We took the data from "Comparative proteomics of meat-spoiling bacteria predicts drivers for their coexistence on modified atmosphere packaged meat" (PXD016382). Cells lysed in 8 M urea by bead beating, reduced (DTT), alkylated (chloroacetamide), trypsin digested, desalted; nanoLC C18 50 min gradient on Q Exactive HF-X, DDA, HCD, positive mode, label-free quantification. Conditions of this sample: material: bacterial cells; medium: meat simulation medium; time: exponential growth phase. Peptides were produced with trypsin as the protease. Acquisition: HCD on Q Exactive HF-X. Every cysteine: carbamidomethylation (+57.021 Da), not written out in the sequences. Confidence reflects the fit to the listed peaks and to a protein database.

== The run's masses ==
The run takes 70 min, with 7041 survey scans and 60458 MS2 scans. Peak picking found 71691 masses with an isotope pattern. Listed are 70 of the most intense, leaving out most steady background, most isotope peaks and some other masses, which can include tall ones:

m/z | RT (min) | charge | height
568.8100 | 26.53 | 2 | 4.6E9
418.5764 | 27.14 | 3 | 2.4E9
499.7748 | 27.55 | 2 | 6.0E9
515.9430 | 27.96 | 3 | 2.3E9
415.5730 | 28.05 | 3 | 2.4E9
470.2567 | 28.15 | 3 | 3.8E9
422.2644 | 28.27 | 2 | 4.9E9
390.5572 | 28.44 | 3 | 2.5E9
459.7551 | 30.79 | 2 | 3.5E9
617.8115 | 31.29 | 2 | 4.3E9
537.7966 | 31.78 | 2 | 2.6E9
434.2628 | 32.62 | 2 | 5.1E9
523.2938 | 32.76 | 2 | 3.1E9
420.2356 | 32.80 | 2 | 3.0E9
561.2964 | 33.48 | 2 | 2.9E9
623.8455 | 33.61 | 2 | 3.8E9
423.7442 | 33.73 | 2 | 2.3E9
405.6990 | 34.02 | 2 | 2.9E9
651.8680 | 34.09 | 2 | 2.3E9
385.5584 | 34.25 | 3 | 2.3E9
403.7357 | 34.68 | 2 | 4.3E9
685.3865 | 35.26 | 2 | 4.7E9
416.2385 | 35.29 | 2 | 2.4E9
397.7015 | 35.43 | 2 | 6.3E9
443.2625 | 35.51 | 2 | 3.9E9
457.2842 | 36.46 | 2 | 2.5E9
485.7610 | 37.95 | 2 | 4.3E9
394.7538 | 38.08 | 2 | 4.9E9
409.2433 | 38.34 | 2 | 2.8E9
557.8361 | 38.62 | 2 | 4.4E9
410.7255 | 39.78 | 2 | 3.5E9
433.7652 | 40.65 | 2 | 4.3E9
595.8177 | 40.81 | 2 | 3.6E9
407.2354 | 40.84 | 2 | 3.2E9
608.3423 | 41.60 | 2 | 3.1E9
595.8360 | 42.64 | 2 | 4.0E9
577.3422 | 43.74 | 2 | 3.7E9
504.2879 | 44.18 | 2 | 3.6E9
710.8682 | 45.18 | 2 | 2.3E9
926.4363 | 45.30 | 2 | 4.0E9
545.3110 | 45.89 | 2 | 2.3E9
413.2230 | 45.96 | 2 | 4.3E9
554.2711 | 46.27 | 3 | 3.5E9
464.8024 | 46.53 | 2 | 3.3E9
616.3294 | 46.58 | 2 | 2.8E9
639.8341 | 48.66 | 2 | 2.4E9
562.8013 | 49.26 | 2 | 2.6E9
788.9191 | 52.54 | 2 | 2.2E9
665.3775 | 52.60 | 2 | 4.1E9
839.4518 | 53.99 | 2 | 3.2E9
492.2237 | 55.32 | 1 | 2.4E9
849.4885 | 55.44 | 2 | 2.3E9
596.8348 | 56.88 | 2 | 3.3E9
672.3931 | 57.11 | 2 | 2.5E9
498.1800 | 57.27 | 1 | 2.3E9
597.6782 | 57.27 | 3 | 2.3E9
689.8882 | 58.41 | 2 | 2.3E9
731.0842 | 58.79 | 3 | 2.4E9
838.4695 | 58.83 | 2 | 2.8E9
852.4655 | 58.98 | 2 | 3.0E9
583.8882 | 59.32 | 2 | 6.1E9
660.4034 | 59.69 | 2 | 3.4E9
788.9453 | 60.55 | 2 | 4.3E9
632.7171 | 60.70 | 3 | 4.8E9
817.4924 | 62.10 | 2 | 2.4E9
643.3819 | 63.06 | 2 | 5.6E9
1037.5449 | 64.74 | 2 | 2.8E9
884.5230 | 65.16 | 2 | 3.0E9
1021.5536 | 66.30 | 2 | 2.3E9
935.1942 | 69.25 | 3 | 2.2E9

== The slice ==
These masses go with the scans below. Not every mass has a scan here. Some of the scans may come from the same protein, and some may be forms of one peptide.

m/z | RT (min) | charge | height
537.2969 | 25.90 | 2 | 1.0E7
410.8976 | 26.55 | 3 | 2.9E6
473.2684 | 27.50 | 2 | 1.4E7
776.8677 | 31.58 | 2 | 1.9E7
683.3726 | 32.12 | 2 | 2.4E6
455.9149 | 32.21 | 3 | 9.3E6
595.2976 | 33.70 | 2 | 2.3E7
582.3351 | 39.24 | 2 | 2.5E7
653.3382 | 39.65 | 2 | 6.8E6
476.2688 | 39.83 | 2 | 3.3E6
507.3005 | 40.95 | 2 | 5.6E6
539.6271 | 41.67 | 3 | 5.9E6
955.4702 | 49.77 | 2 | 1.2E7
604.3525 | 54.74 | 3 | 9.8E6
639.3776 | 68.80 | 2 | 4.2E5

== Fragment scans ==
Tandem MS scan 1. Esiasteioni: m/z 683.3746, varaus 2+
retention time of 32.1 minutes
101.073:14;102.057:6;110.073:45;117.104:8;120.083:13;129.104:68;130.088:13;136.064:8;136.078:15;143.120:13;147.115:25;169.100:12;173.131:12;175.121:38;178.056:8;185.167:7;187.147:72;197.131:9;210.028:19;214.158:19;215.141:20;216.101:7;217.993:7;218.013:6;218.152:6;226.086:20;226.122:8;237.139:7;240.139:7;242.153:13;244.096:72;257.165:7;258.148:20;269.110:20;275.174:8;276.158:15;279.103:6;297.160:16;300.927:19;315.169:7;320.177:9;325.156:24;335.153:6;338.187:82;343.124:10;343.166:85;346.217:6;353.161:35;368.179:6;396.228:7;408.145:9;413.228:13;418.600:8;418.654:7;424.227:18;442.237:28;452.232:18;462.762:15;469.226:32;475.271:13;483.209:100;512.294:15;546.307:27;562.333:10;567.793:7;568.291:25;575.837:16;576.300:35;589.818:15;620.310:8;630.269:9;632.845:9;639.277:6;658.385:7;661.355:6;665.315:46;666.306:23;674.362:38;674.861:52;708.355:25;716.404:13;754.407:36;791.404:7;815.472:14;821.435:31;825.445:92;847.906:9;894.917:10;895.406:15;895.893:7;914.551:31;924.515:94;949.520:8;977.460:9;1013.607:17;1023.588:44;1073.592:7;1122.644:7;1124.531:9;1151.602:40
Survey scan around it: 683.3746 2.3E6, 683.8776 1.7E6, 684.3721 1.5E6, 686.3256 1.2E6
Ranking: {"TISDKINQYQR": "fairly confident, 90%"}
Protein: GTPase HflX (hflX, A0A1D2L616)
Peak assignments:
imm. Q	101.073
imm. Y	136.078
y1	175.121
a2	187.147
b2-H2O	197.131
b2	215.141
b8-NH3^2	442.237
y7^2	475.271
y9-NH3^2	567.793
y9^2	576.300
y10^2	632.845
b6	658.385
p-H2O^2	674.362
p-NH3^2	674.861
y5	708.355
y6	821.435
y9	1151.602

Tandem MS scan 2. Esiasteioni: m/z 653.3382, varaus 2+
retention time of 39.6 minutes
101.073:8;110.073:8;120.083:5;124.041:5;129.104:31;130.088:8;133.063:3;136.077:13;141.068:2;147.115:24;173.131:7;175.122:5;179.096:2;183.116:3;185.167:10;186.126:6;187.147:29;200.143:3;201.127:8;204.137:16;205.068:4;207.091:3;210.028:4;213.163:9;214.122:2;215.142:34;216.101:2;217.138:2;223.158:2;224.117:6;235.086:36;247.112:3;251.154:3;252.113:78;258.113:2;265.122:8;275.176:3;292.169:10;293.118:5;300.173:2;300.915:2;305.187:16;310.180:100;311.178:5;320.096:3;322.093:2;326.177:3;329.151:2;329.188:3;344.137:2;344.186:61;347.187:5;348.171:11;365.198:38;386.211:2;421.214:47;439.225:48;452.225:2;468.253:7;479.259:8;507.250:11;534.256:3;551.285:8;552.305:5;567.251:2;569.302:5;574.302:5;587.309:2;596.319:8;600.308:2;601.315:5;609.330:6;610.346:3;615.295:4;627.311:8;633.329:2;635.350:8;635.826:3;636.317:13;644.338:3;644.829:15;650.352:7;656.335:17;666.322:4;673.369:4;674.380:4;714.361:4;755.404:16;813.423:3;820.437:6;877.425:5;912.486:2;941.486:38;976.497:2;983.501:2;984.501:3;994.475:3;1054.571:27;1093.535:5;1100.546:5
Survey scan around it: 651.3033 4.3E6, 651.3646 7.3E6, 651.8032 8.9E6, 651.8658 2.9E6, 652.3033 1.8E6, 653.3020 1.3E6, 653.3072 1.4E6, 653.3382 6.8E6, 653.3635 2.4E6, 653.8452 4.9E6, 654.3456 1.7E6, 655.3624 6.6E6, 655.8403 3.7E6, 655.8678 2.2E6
Ranking: {"NHLWVSTYTGK": "fairly confident, 90%"}
Protein: GTPase HflX (hflX, A0A1D2L616)
Peak assignments:
imm. H	110.073
y1-H2O	129.104
y1-NH3	130.088
imm. Y	136.077
y1	147.115
y2-H2O	186.126
y2	204.137
a2	224.117
b2-NH3	235.086
b2	252.113
y3	305.187
b3-H2O	347.187
b3-NH3	348.171
b3	365.198
y4	468.253
b4-NH3	534.256
y5-H2O	551.285
y5	569.302
y10-H2O^2	587.309
y10^2	596.319
b5-NH3	633.329
p-H2O^2	644.338
p-NH3^2	644.829
b5	650.352
y6	656.335
y7	755.404
y8	941.486
y9	1054.571
Probably mixed in: GM[+15.9949]DYFVAEQAR (2+), giving y1 175.122, b2 205.068, b3 320.096, y5 574.302, y6 673.369, y7 820.437

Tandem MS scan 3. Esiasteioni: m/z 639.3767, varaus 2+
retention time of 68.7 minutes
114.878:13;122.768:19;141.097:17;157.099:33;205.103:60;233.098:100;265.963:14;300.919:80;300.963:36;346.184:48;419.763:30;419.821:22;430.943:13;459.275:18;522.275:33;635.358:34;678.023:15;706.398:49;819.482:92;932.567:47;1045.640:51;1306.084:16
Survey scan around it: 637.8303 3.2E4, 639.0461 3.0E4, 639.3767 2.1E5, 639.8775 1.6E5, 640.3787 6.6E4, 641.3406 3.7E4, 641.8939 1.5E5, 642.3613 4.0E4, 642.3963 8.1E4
Ranking: {"TMLILAIFAER": "confident, 99%"}
Protein: GTPase HflX (hflX, A0A1D2L616)
Peak assignments:
a2	205.103
b2	233.098
b3	346.184
y4	522.275
y5	635.358
y6	706.398
y7	819.482
y8	932.567

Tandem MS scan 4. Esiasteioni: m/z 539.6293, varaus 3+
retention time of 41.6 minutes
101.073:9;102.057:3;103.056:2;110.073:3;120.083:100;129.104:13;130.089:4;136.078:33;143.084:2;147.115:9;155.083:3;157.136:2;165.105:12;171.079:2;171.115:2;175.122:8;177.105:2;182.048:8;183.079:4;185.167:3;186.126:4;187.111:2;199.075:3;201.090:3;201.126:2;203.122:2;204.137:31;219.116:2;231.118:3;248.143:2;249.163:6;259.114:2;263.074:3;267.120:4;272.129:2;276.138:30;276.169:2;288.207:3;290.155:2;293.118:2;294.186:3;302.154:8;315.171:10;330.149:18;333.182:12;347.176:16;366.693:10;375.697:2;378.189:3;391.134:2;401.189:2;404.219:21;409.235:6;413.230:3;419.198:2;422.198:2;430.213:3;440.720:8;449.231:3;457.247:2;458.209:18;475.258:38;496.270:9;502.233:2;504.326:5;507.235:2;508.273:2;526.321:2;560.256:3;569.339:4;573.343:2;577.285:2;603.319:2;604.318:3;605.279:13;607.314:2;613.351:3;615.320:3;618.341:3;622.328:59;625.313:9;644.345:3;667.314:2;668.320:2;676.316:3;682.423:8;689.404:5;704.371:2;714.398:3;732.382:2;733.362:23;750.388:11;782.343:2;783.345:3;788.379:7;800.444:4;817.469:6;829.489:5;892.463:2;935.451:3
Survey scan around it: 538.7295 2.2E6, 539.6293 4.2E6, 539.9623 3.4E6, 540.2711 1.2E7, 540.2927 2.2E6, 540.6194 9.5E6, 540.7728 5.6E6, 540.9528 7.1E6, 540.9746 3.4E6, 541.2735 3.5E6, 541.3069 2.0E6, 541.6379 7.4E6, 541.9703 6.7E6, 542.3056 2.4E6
Ranking: {"KPETLLFYESPHR": "confident, 99%"}
Protein: Ribosomal RNA small subunit methyltransferase I (rsmI, A0A1D2LGR4)
Peak assignments:
imm. E	102.057
imm. H	110.073
imm. F	120.083
imm. Y	136.078
y1	175.122
b5-H2O^2	276.169
y3	409.235
y4	496.270
b5	569.339
y5	625.313
b11-H2O^2	644.345
b6	682.423
y6	788.379
b7	829.489
y7	935.451
Probably mixed in: TRDEILSTTAEDIR (3+), giving y2 288.207, b4 502.233, y5 603.319, b5 615.320, y6 704.371

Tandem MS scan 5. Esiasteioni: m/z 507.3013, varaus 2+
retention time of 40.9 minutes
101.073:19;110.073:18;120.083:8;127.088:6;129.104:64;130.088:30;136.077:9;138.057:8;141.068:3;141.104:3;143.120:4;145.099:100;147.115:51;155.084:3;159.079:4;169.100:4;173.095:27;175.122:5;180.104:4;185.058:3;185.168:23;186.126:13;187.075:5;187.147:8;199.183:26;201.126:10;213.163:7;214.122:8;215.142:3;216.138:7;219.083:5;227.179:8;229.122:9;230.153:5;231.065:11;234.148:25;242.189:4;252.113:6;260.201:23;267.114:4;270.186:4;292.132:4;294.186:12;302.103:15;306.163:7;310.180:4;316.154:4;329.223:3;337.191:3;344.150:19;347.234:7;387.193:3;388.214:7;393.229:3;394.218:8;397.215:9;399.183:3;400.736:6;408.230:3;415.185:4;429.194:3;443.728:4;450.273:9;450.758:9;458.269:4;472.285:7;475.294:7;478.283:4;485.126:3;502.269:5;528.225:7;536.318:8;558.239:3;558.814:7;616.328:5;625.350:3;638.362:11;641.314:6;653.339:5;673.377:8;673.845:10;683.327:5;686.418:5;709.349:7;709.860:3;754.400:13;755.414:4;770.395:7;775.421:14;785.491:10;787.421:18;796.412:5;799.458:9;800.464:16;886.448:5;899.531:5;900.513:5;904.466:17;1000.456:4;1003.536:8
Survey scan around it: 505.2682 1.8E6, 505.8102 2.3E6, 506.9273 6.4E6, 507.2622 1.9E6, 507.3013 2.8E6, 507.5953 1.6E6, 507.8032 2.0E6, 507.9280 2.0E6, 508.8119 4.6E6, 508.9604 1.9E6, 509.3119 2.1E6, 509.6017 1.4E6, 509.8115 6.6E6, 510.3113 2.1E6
Ranking: {"LLNHFEIK": "confident, 99%"}
Protein: Ribosomal RNA small subunit methyltransferase I (rsmI, A0A1D2LGR4)
Peak assignments:
imm. H	110.073
imm. F	120.083
y1-H2O	129.104
y1-NH3	130.088
y1	147.115
a2	199.183
b2	227.179
y2-H2O	242.189
y2	260.201
y5^2	337.191
y6^2	394.218
internal NHF	399.183
y7^2	450.758
b4	478.283
internal NHFE	528.225
y4	536.318
b5	625.350
y5	673.377
b6	754.400
y6-NH3	770.395
y6	787.421
y7	900.513
Probably mixed in: TADDLVEHYQLSK (3+), giving b2 173.095, y2 234.148, y3 347.234, y4 475.294, y5 638.362, y6 775.421, y7 904.466, y8 1003.536

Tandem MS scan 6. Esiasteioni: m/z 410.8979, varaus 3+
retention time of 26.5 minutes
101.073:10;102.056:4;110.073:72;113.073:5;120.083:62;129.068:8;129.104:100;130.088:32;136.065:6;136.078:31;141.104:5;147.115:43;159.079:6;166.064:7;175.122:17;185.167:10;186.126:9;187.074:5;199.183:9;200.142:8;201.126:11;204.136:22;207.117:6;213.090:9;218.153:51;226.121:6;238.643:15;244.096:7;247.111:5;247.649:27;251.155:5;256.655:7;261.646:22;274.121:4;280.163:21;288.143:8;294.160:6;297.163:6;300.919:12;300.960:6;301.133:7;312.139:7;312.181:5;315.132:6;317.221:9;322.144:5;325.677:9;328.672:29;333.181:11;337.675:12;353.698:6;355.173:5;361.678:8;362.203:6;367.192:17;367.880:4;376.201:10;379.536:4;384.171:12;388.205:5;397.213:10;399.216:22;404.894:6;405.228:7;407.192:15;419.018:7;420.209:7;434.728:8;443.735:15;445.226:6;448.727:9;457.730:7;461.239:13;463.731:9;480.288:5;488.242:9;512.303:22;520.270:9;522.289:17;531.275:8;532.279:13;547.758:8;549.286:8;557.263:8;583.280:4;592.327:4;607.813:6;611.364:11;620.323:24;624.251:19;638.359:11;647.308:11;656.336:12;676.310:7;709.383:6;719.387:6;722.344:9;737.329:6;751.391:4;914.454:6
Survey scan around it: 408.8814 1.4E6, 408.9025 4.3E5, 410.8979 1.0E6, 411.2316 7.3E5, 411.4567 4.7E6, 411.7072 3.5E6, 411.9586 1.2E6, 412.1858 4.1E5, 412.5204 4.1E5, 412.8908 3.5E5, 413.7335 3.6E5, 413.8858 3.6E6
Ranking: {"ERVHAGTYLGK": "confident, 99%"}
Protein: GTPase HflX (hflX, A0A1D2L616)
Peak assignments:
a1	102.056
imm. H	110.073
y1-H2O	129.104
y1-NH3	130.088
imm. Y	136.078
y1	147.115
y2-H2O	186.126
y2	204.136
b4^2	261.646
b5^2	297.163
y3	317.221
internal GTY	322.144
b6^2	325.677
b7-H2O^2	367.192
y10^3	367.880
b7^2	376.201
p-H2O^3	404.894
p-H2O^3+i	405.228
b8-H2O^2	448.727
b8^2	457.730
y4	480.288
b4	522.289
y6	638.359
y7	709.383
b7	751.391
b8	914.454
Probably mixed in: QYHPDINKDAGADAK (4+), giving y2 218.153, y3 333.181, y5 461.239, y6 532.279, y7 647.308

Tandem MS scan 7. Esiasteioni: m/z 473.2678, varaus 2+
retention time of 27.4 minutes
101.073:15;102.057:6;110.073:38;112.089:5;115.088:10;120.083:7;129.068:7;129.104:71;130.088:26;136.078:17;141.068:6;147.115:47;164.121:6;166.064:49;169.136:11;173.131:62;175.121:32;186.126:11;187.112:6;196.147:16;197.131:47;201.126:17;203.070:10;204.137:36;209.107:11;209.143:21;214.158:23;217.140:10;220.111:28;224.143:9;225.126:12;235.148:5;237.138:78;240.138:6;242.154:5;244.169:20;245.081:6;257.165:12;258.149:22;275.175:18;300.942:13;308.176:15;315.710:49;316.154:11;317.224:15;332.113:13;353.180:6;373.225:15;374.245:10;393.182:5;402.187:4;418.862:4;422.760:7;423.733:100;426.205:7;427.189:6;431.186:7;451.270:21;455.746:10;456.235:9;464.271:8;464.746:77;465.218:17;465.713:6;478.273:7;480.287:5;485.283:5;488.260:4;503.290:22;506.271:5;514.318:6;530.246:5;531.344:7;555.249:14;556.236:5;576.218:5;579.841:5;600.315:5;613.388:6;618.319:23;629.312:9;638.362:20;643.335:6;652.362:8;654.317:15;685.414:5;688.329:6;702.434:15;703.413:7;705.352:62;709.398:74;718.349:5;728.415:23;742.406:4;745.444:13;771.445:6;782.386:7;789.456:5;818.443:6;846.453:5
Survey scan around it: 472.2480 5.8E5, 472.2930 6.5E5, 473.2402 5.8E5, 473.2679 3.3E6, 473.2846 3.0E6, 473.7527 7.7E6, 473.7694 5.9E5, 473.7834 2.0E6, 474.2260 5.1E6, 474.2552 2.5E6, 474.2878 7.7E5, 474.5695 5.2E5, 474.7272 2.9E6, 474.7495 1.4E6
Relative to scan 6, this peptide measures about 285.15 Da lighter. The peaks in common include that scan's y1, y2, y3, y4, y6 and y7. Moved by the same mass: that scan's b4 to 237.138 (b2 here), b8 to 629.312 (b6 here).
Ranking: {"VHAGTYLGK": "confident, 99%"}
Protein: GTPase HflX (hflX, A0A1D2L616)
Peak assignments:
imm. H	110.073
y1-H2O	129.104
y1-NH3	130.088
imm. Y	136.078
y1	147.115
y2-H2O	186.126
y2-NH3	187.112
y2	204.137
a2	209.143
b2	237.138
b3	308.176
y3	317.224
internal AGTY	393.182
y8^2	423.733
y4	480.287
b6	629.312
y6	638.362
y7	709.398
b7	742.406
y8	846.453
Probably mixed in: QLSDEVQK (2+), giving b2 242.154, y2 275.175, y3 374.245, y4 503.290, y5 618.319, y6 705.352

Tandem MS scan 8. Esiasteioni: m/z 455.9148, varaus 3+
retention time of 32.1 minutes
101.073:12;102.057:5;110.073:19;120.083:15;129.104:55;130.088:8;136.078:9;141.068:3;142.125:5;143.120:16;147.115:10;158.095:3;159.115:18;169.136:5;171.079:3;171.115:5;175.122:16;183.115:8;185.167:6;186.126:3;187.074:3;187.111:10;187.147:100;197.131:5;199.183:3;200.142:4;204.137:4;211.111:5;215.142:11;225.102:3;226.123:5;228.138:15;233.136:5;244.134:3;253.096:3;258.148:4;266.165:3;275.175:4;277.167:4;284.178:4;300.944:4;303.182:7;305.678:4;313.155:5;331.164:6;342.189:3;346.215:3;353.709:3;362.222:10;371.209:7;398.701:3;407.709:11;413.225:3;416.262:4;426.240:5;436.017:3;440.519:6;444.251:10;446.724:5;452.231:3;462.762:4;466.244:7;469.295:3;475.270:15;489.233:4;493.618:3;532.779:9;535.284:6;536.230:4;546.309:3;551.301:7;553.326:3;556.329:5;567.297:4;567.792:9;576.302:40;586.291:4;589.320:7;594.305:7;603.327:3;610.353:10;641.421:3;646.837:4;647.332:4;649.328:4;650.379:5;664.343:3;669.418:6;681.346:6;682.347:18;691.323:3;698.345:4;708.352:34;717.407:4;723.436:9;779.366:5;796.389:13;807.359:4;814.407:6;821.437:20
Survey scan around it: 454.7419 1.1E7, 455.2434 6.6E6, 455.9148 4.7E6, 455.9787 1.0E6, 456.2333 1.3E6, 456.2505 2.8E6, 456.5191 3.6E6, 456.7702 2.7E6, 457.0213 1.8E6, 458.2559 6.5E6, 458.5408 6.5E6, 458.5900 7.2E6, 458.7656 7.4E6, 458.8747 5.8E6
Same neutral mass as scan 1, at another charge and at about the same time. Recurring here: that scan's b2, y1, y5, y6, y7^2 and y9^2.
Ranking: {"TISDKINQYQR": "confident, 99%"}
Protein: GTPase HflX (hflX, A0A1D2L616)
Peak assignments:
imm. Q	101.073
imm. Y	136.078
y1-NH3	158.095
y1	175.122
a2	187.147
b2-H2O	197.131
b2	215.142
y2	303.182
internal SDK-H2O	313.155
internal SDK	331.164
internal ISDK	444.251
y3	466.244
y7^2	475.270
y9-H2O^2	567.297
y9-NH3^2	567.792
y9^2	576.302
y4	594.305
y5-NH3	691.323
y5	708.352
y6	821.437

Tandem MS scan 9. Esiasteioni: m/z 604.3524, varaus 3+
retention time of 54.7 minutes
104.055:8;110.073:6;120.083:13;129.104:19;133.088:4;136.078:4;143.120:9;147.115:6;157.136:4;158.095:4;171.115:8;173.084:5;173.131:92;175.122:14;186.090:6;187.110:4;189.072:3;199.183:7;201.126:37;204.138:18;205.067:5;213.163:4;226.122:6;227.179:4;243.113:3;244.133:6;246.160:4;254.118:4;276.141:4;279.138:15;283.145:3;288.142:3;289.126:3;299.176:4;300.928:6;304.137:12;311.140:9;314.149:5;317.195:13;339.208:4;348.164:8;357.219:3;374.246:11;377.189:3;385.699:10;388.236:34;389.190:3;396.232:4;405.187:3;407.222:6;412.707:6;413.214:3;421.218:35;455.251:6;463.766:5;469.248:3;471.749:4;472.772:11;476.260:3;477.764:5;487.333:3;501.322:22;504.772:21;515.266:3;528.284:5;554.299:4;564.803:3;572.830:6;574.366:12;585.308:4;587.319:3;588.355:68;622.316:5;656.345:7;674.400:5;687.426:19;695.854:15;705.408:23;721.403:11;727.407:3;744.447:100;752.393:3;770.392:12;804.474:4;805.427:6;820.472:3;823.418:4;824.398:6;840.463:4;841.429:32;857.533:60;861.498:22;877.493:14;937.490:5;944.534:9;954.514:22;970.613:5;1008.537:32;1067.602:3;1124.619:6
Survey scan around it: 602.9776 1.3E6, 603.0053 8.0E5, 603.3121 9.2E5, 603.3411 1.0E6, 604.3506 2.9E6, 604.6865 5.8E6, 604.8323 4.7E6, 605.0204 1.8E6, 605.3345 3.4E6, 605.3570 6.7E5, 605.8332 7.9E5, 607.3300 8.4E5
Ranking: {"NKGNLGANAILGVSIAAAR as its M+1 isotope": "fairly confident, 90%"}
Protein: Enolase (eno, A0A1D2K5L8)
Peak assignments:
y1-NH3	158.095
y1	175.122
b2-NH3	226.122
internal GAN	243.113
internal GVS	244.133
y2	246.160
b3-NH3	283.145
internal NAI	299.176
internal GANA	314.149
y3	317.195
internal LGVS	357.219
y4	388.236
y5	501.322
y6	588.355
y7	687.426
y8	744.447
b9-NH3	823.418
y9	857.533
y10	970.613
Probably mixed in: SIM[+15.9949]GVMSLGIGK (2+), giving y1 147.115, b2 201.126, y2 204.138, b3 348.164, y4 374.246, b4 405.187, y5 487.333, y6 574.366, y7 705.408, y8 804.474, y9 861.498, y10 1008.537

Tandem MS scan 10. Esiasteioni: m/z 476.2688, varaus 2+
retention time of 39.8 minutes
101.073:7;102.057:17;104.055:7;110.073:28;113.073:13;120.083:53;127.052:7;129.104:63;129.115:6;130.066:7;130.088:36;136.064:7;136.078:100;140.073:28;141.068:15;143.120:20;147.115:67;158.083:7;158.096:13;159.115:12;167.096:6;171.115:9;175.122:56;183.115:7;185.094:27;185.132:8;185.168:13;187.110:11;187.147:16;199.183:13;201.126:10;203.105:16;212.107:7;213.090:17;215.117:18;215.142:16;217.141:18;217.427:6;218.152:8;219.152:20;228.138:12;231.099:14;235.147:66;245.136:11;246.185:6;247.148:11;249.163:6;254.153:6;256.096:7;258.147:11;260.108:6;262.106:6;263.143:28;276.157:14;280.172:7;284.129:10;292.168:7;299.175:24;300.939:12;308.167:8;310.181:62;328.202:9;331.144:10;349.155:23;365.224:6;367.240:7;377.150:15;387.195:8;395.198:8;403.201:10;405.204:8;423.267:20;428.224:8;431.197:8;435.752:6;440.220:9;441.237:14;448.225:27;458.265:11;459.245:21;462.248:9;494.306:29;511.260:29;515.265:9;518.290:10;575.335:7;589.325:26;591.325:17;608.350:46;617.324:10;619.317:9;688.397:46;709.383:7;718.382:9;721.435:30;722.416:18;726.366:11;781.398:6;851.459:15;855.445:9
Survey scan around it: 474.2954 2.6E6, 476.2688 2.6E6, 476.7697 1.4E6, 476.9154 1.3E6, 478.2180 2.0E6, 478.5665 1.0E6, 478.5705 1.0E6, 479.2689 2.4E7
Ranking: {"ETLNALYK": "confident, 99%"}
Protein: Ribosomal RNA small subunit methyltransferase I (rsmI, A0A1D2LGR4)
Peak assignments:
a1	102.057
y1-H2O	129.104
y1-NH3	130.088
imm. Y	136.078
y1	147.115
a2	203.105
b2-H2O	213.090
b2	231.099
y2-H2O	292.168
internal LNA	299.175
y2	310.181
y3	423.267
b4-H2O	440.220
y4	494.306
b5-H2O	511.260
y5-NH3	591.325
y5	608.350
y6	721.435

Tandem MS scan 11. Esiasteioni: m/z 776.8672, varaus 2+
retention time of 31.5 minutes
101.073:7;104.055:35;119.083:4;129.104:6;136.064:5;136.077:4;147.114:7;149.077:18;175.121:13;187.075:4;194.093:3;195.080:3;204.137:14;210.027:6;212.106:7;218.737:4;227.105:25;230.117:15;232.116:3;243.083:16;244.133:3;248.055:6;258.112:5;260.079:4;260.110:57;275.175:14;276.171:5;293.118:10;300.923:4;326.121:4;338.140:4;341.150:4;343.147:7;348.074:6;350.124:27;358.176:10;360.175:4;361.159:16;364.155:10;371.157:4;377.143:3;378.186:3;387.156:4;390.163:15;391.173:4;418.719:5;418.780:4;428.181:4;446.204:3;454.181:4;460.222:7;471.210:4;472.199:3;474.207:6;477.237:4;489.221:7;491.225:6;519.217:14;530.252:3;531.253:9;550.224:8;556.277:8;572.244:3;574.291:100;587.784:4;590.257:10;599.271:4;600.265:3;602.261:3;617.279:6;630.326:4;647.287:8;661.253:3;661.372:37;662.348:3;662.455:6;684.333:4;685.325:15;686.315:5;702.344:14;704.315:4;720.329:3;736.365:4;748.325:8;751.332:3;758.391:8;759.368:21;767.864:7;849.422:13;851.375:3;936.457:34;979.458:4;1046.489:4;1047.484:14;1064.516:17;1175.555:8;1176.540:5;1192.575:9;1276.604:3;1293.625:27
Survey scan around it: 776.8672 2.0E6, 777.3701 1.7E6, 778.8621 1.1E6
Ranking: {"MQTQQSFQPSDAGK": "confident, 99%"}
Protein: Ribosomal RNA small subunit methyltransferase I (rsmI, A0A1D2LGR4)
Peak assignments:
imm. Q	101.073
imm. M	104.055
y1-H2O	129.104
y1	147.114
internal DA	187.075
y2	204.137
internal QT-H2O	212.106
internal QT	230.117
a2	232.116
b2-NH3	243.083
b2	260.110
y3	275.175
b3-H2O	343.147
internal QTQ	358.176
b3	361.159
internal QPSD	428.181
y9-NH3^2	460.222
b4-H2O	471.210
y5	477.237
b4	489.221
y6-H2O	556.277
y6	574.291
y11-H2O^2	587.784
b5-H2O	599.271
b5	617.279
y7-NH3	685.325
y7	702.344
b6	704.315
p-H2O^2	767.864
y8	849.422
y9	936.457
y10-NH3	1047.484
y10	1064.516
y11-NH3	1175.555
y11	1192.575
y12-NH3	1276.604
y12	1293.625

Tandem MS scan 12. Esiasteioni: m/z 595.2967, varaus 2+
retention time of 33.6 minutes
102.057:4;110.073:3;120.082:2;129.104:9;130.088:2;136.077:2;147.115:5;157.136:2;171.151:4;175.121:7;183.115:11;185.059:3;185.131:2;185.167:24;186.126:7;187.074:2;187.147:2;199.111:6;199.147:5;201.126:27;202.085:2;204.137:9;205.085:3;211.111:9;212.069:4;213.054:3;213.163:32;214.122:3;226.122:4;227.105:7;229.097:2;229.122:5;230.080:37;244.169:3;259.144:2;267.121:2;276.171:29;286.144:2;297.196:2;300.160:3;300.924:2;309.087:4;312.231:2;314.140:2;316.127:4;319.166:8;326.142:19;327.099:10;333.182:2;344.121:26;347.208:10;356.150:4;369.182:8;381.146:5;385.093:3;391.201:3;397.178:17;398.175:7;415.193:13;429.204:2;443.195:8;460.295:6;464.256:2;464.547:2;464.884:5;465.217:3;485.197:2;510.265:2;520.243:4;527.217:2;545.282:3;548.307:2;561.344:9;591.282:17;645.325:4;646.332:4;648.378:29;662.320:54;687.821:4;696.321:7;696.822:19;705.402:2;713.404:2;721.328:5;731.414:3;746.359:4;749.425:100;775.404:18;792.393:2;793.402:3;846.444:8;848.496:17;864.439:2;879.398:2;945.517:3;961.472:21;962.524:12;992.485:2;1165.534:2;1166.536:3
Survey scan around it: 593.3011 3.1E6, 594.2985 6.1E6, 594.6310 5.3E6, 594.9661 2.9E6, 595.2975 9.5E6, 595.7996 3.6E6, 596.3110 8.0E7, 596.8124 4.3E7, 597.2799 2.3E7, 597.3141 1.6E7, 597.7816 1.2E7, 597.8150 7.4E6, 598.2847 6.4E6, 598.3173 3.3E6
Ranking: {"EVDAIAAEDTR": "confident, 99%"}
Protein: Ribosomal RNA small subunit methyltransferase I (rsmI, A0A1D2LGR4)
Peak assignments:
a1	102.057
y1	175.121
a2	201.126
b2-H2O	211.111
b2	229.122
y2-NH3	259.144
y2	276.171
internal VDA	286.144
internal DAI	300.160
b3-H2O	326.142
y3	391.201
b4-H2O	397.178
b4	415.193
b5-H2O	510.265
y4	520.243
y5	591.282
y6	662.320
y7	775.404
y8	846.444
y9	961.472

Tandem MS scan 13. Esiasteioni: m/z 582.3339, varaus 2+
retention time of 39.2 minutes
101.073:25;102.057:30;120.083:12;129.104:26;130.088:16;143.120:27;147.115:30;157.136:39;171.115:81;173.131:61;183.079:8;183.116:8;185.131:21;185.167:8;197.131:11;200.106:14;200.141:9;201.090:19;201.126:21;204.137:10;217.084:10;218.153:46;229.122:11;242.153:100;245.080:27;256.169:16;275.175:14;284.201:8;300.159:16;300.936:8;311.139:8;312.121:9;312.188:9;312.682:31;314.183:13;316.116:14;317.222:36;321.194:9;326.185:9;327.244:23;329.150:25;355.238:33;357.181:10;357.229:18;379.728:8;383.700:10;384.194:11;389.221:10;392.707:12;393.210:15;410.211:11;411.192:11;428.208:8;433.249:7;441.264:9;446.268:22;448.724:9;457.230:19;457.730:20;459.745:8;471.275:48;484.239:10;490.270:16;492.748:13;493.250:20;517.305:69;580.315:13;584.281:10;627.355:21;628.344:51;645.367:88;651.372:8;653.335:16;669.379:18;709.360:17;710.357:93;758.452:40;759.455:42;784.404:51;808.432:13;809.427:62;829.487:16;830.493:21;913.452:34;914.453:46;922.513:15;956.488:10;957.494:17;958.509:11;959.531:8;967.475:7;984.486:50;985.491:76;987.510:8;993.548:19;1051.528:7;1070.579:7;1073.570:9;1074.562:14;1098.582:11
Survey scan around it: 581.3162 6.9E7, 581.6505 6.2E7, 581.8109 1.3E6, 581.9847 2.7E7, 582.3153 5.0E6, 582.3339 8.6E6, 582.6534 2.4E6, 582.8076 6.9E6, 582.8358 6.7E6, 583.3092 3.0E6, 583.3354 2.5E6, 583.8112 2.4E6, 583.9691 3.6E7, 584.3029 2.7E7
Ranking: {"VAALVGYTNAGK": "confident, 99%"}
Protein: GTPase HflX (hflX, A0A1D2L616)
Peak assignments:
y1-H2O	129.104
y1-NH3	130.088
a2	143.120
y1	147.115
b2	171.115
y2	204.137
b3	242.153
internal AAL	256.169
y3	275.175
internal ALV	284.201
a4	327.244
b4	355.238
y4	389.221
internal LVGY	433.249
y5	490.270
y6	653.335
y7	710.357
y8	809.427
y9	922.513
y10	993.548
Probably mixed in: SLRNPTDEAIQAEVAK (3+), giving b2 201.126, y2 218.153, y3 317.222, b3 357.229, y4 446.268, b4 471.275, y5 517.305, y6 645.367, b6 669.379, y7 758.452, b7 784.404, y8 829.487, b8 913.452, b9 984.486, y10 1073.570

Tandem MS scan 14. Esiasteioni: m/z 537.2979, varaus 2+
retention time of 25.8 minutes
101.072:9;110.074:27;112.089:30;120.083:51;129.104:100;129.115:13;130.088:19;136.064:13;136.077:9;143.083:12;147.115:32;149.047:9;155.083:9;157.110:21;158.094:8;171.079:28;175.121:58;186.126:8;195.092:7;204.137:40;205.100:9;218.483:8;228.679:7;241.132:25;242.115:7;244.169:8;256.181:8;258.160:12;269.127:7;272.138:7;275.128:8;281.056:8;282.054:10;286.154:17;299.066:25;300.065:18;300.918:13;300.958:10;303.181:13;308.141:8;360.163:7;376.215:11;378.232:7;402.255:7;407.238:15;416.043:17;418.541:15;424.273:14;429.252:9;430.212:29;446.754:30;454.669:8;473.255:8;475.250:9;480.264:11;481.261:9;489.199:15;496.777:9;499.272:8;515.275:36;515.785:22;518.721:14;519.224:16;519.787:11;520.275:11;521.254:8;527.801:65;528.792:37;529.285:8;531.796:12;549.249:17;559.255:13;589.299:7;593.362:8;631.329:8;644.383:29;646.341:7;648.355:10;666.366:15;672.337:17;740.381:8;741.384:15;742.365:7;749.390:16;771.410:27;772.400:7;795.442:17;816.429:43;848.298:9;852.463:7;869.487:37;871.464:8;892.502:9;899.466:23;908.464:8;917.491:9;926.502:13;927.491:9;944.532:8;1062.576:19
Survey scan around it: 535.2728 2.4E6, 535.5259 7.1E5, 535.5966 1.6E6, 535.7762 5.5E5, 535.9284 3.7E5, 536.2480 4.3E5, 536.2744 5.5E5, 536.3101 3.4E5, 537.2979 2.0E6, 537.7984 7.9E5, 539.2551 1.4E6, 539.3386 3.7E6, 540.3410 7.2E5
Ranking: {"TRGDELVQR": "confident, 99%"}
Protein: Ribosomal RNA small subunit methyltransferase I (rsmI, A0A1D2LGR4)
Peak assignments:
imm. Q	101.072
imm. R-NH3	112.089
imm. R	129.115
y1-H2O	157.110
y1-NH3	158.094
y1	175.121
b2-NH3	241.132
b2	258.160
y2-NH3	286.154
y2	303.181
y3	402.255
b4	430.212
p-NH3^2	528.792
b5	559.255
y5	644.383
b6	672.337
y6-H2O	741.384
b7	771.410
y7	816.429
b8	899.466

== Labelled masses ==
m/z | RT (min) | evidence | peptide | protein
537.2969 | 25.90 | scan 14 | TRGDELVQR | rsmI
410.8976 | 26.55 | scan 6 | ERVHAGTYLGK | hflX
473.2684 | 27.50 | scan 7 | VHAGTYLGK | hflX
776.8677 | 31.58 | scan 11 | MQTQQSFQPSDAGK | rsmI
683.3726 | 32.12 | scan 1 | TISDKINQYQR | hflX
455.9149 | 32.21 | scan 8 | TISDKINQYQR | hflX
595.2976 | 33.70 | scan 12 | EVDAIAAEDTR | rsmI
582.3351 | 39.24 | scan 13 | VAALVGYTNAGK | hflX
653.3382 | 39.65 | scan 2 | NHLWVSTYTGK | hflX
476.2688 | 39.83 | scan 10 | ETLNALYK | rsmI
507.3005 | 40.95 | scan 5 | LLNHFEIK | rsmI
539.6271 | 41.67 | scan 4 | KPETLLFYESPHR | rsmI
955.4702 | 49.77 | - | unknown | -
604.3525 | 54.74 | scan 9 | NKGNLGANAILGVSIAAAR as its M+1 isotope | eno
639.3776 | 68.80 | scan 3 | TMLILAIFAER | hflX

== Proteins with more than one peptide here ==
- Scans 1, 2, 3, 6, 7, 8 and 13: 6 peptides of GTPase HflX (hflX, A0A1D2L616). These scans cover residues 44-54, 98-108, 163-173, 196-207 and 337-347 of its 418 residues.
- Scans 4, 5, 10, 11, 12 and 14: 6 peptides of Ribosomal RNA small subunit methyltransferase I (rsmI, A0A1D2LGR4). These scans cover residues 1-14, 38-48, 53-60, 73-81, 163-175 and 178-185 of its 299 residues.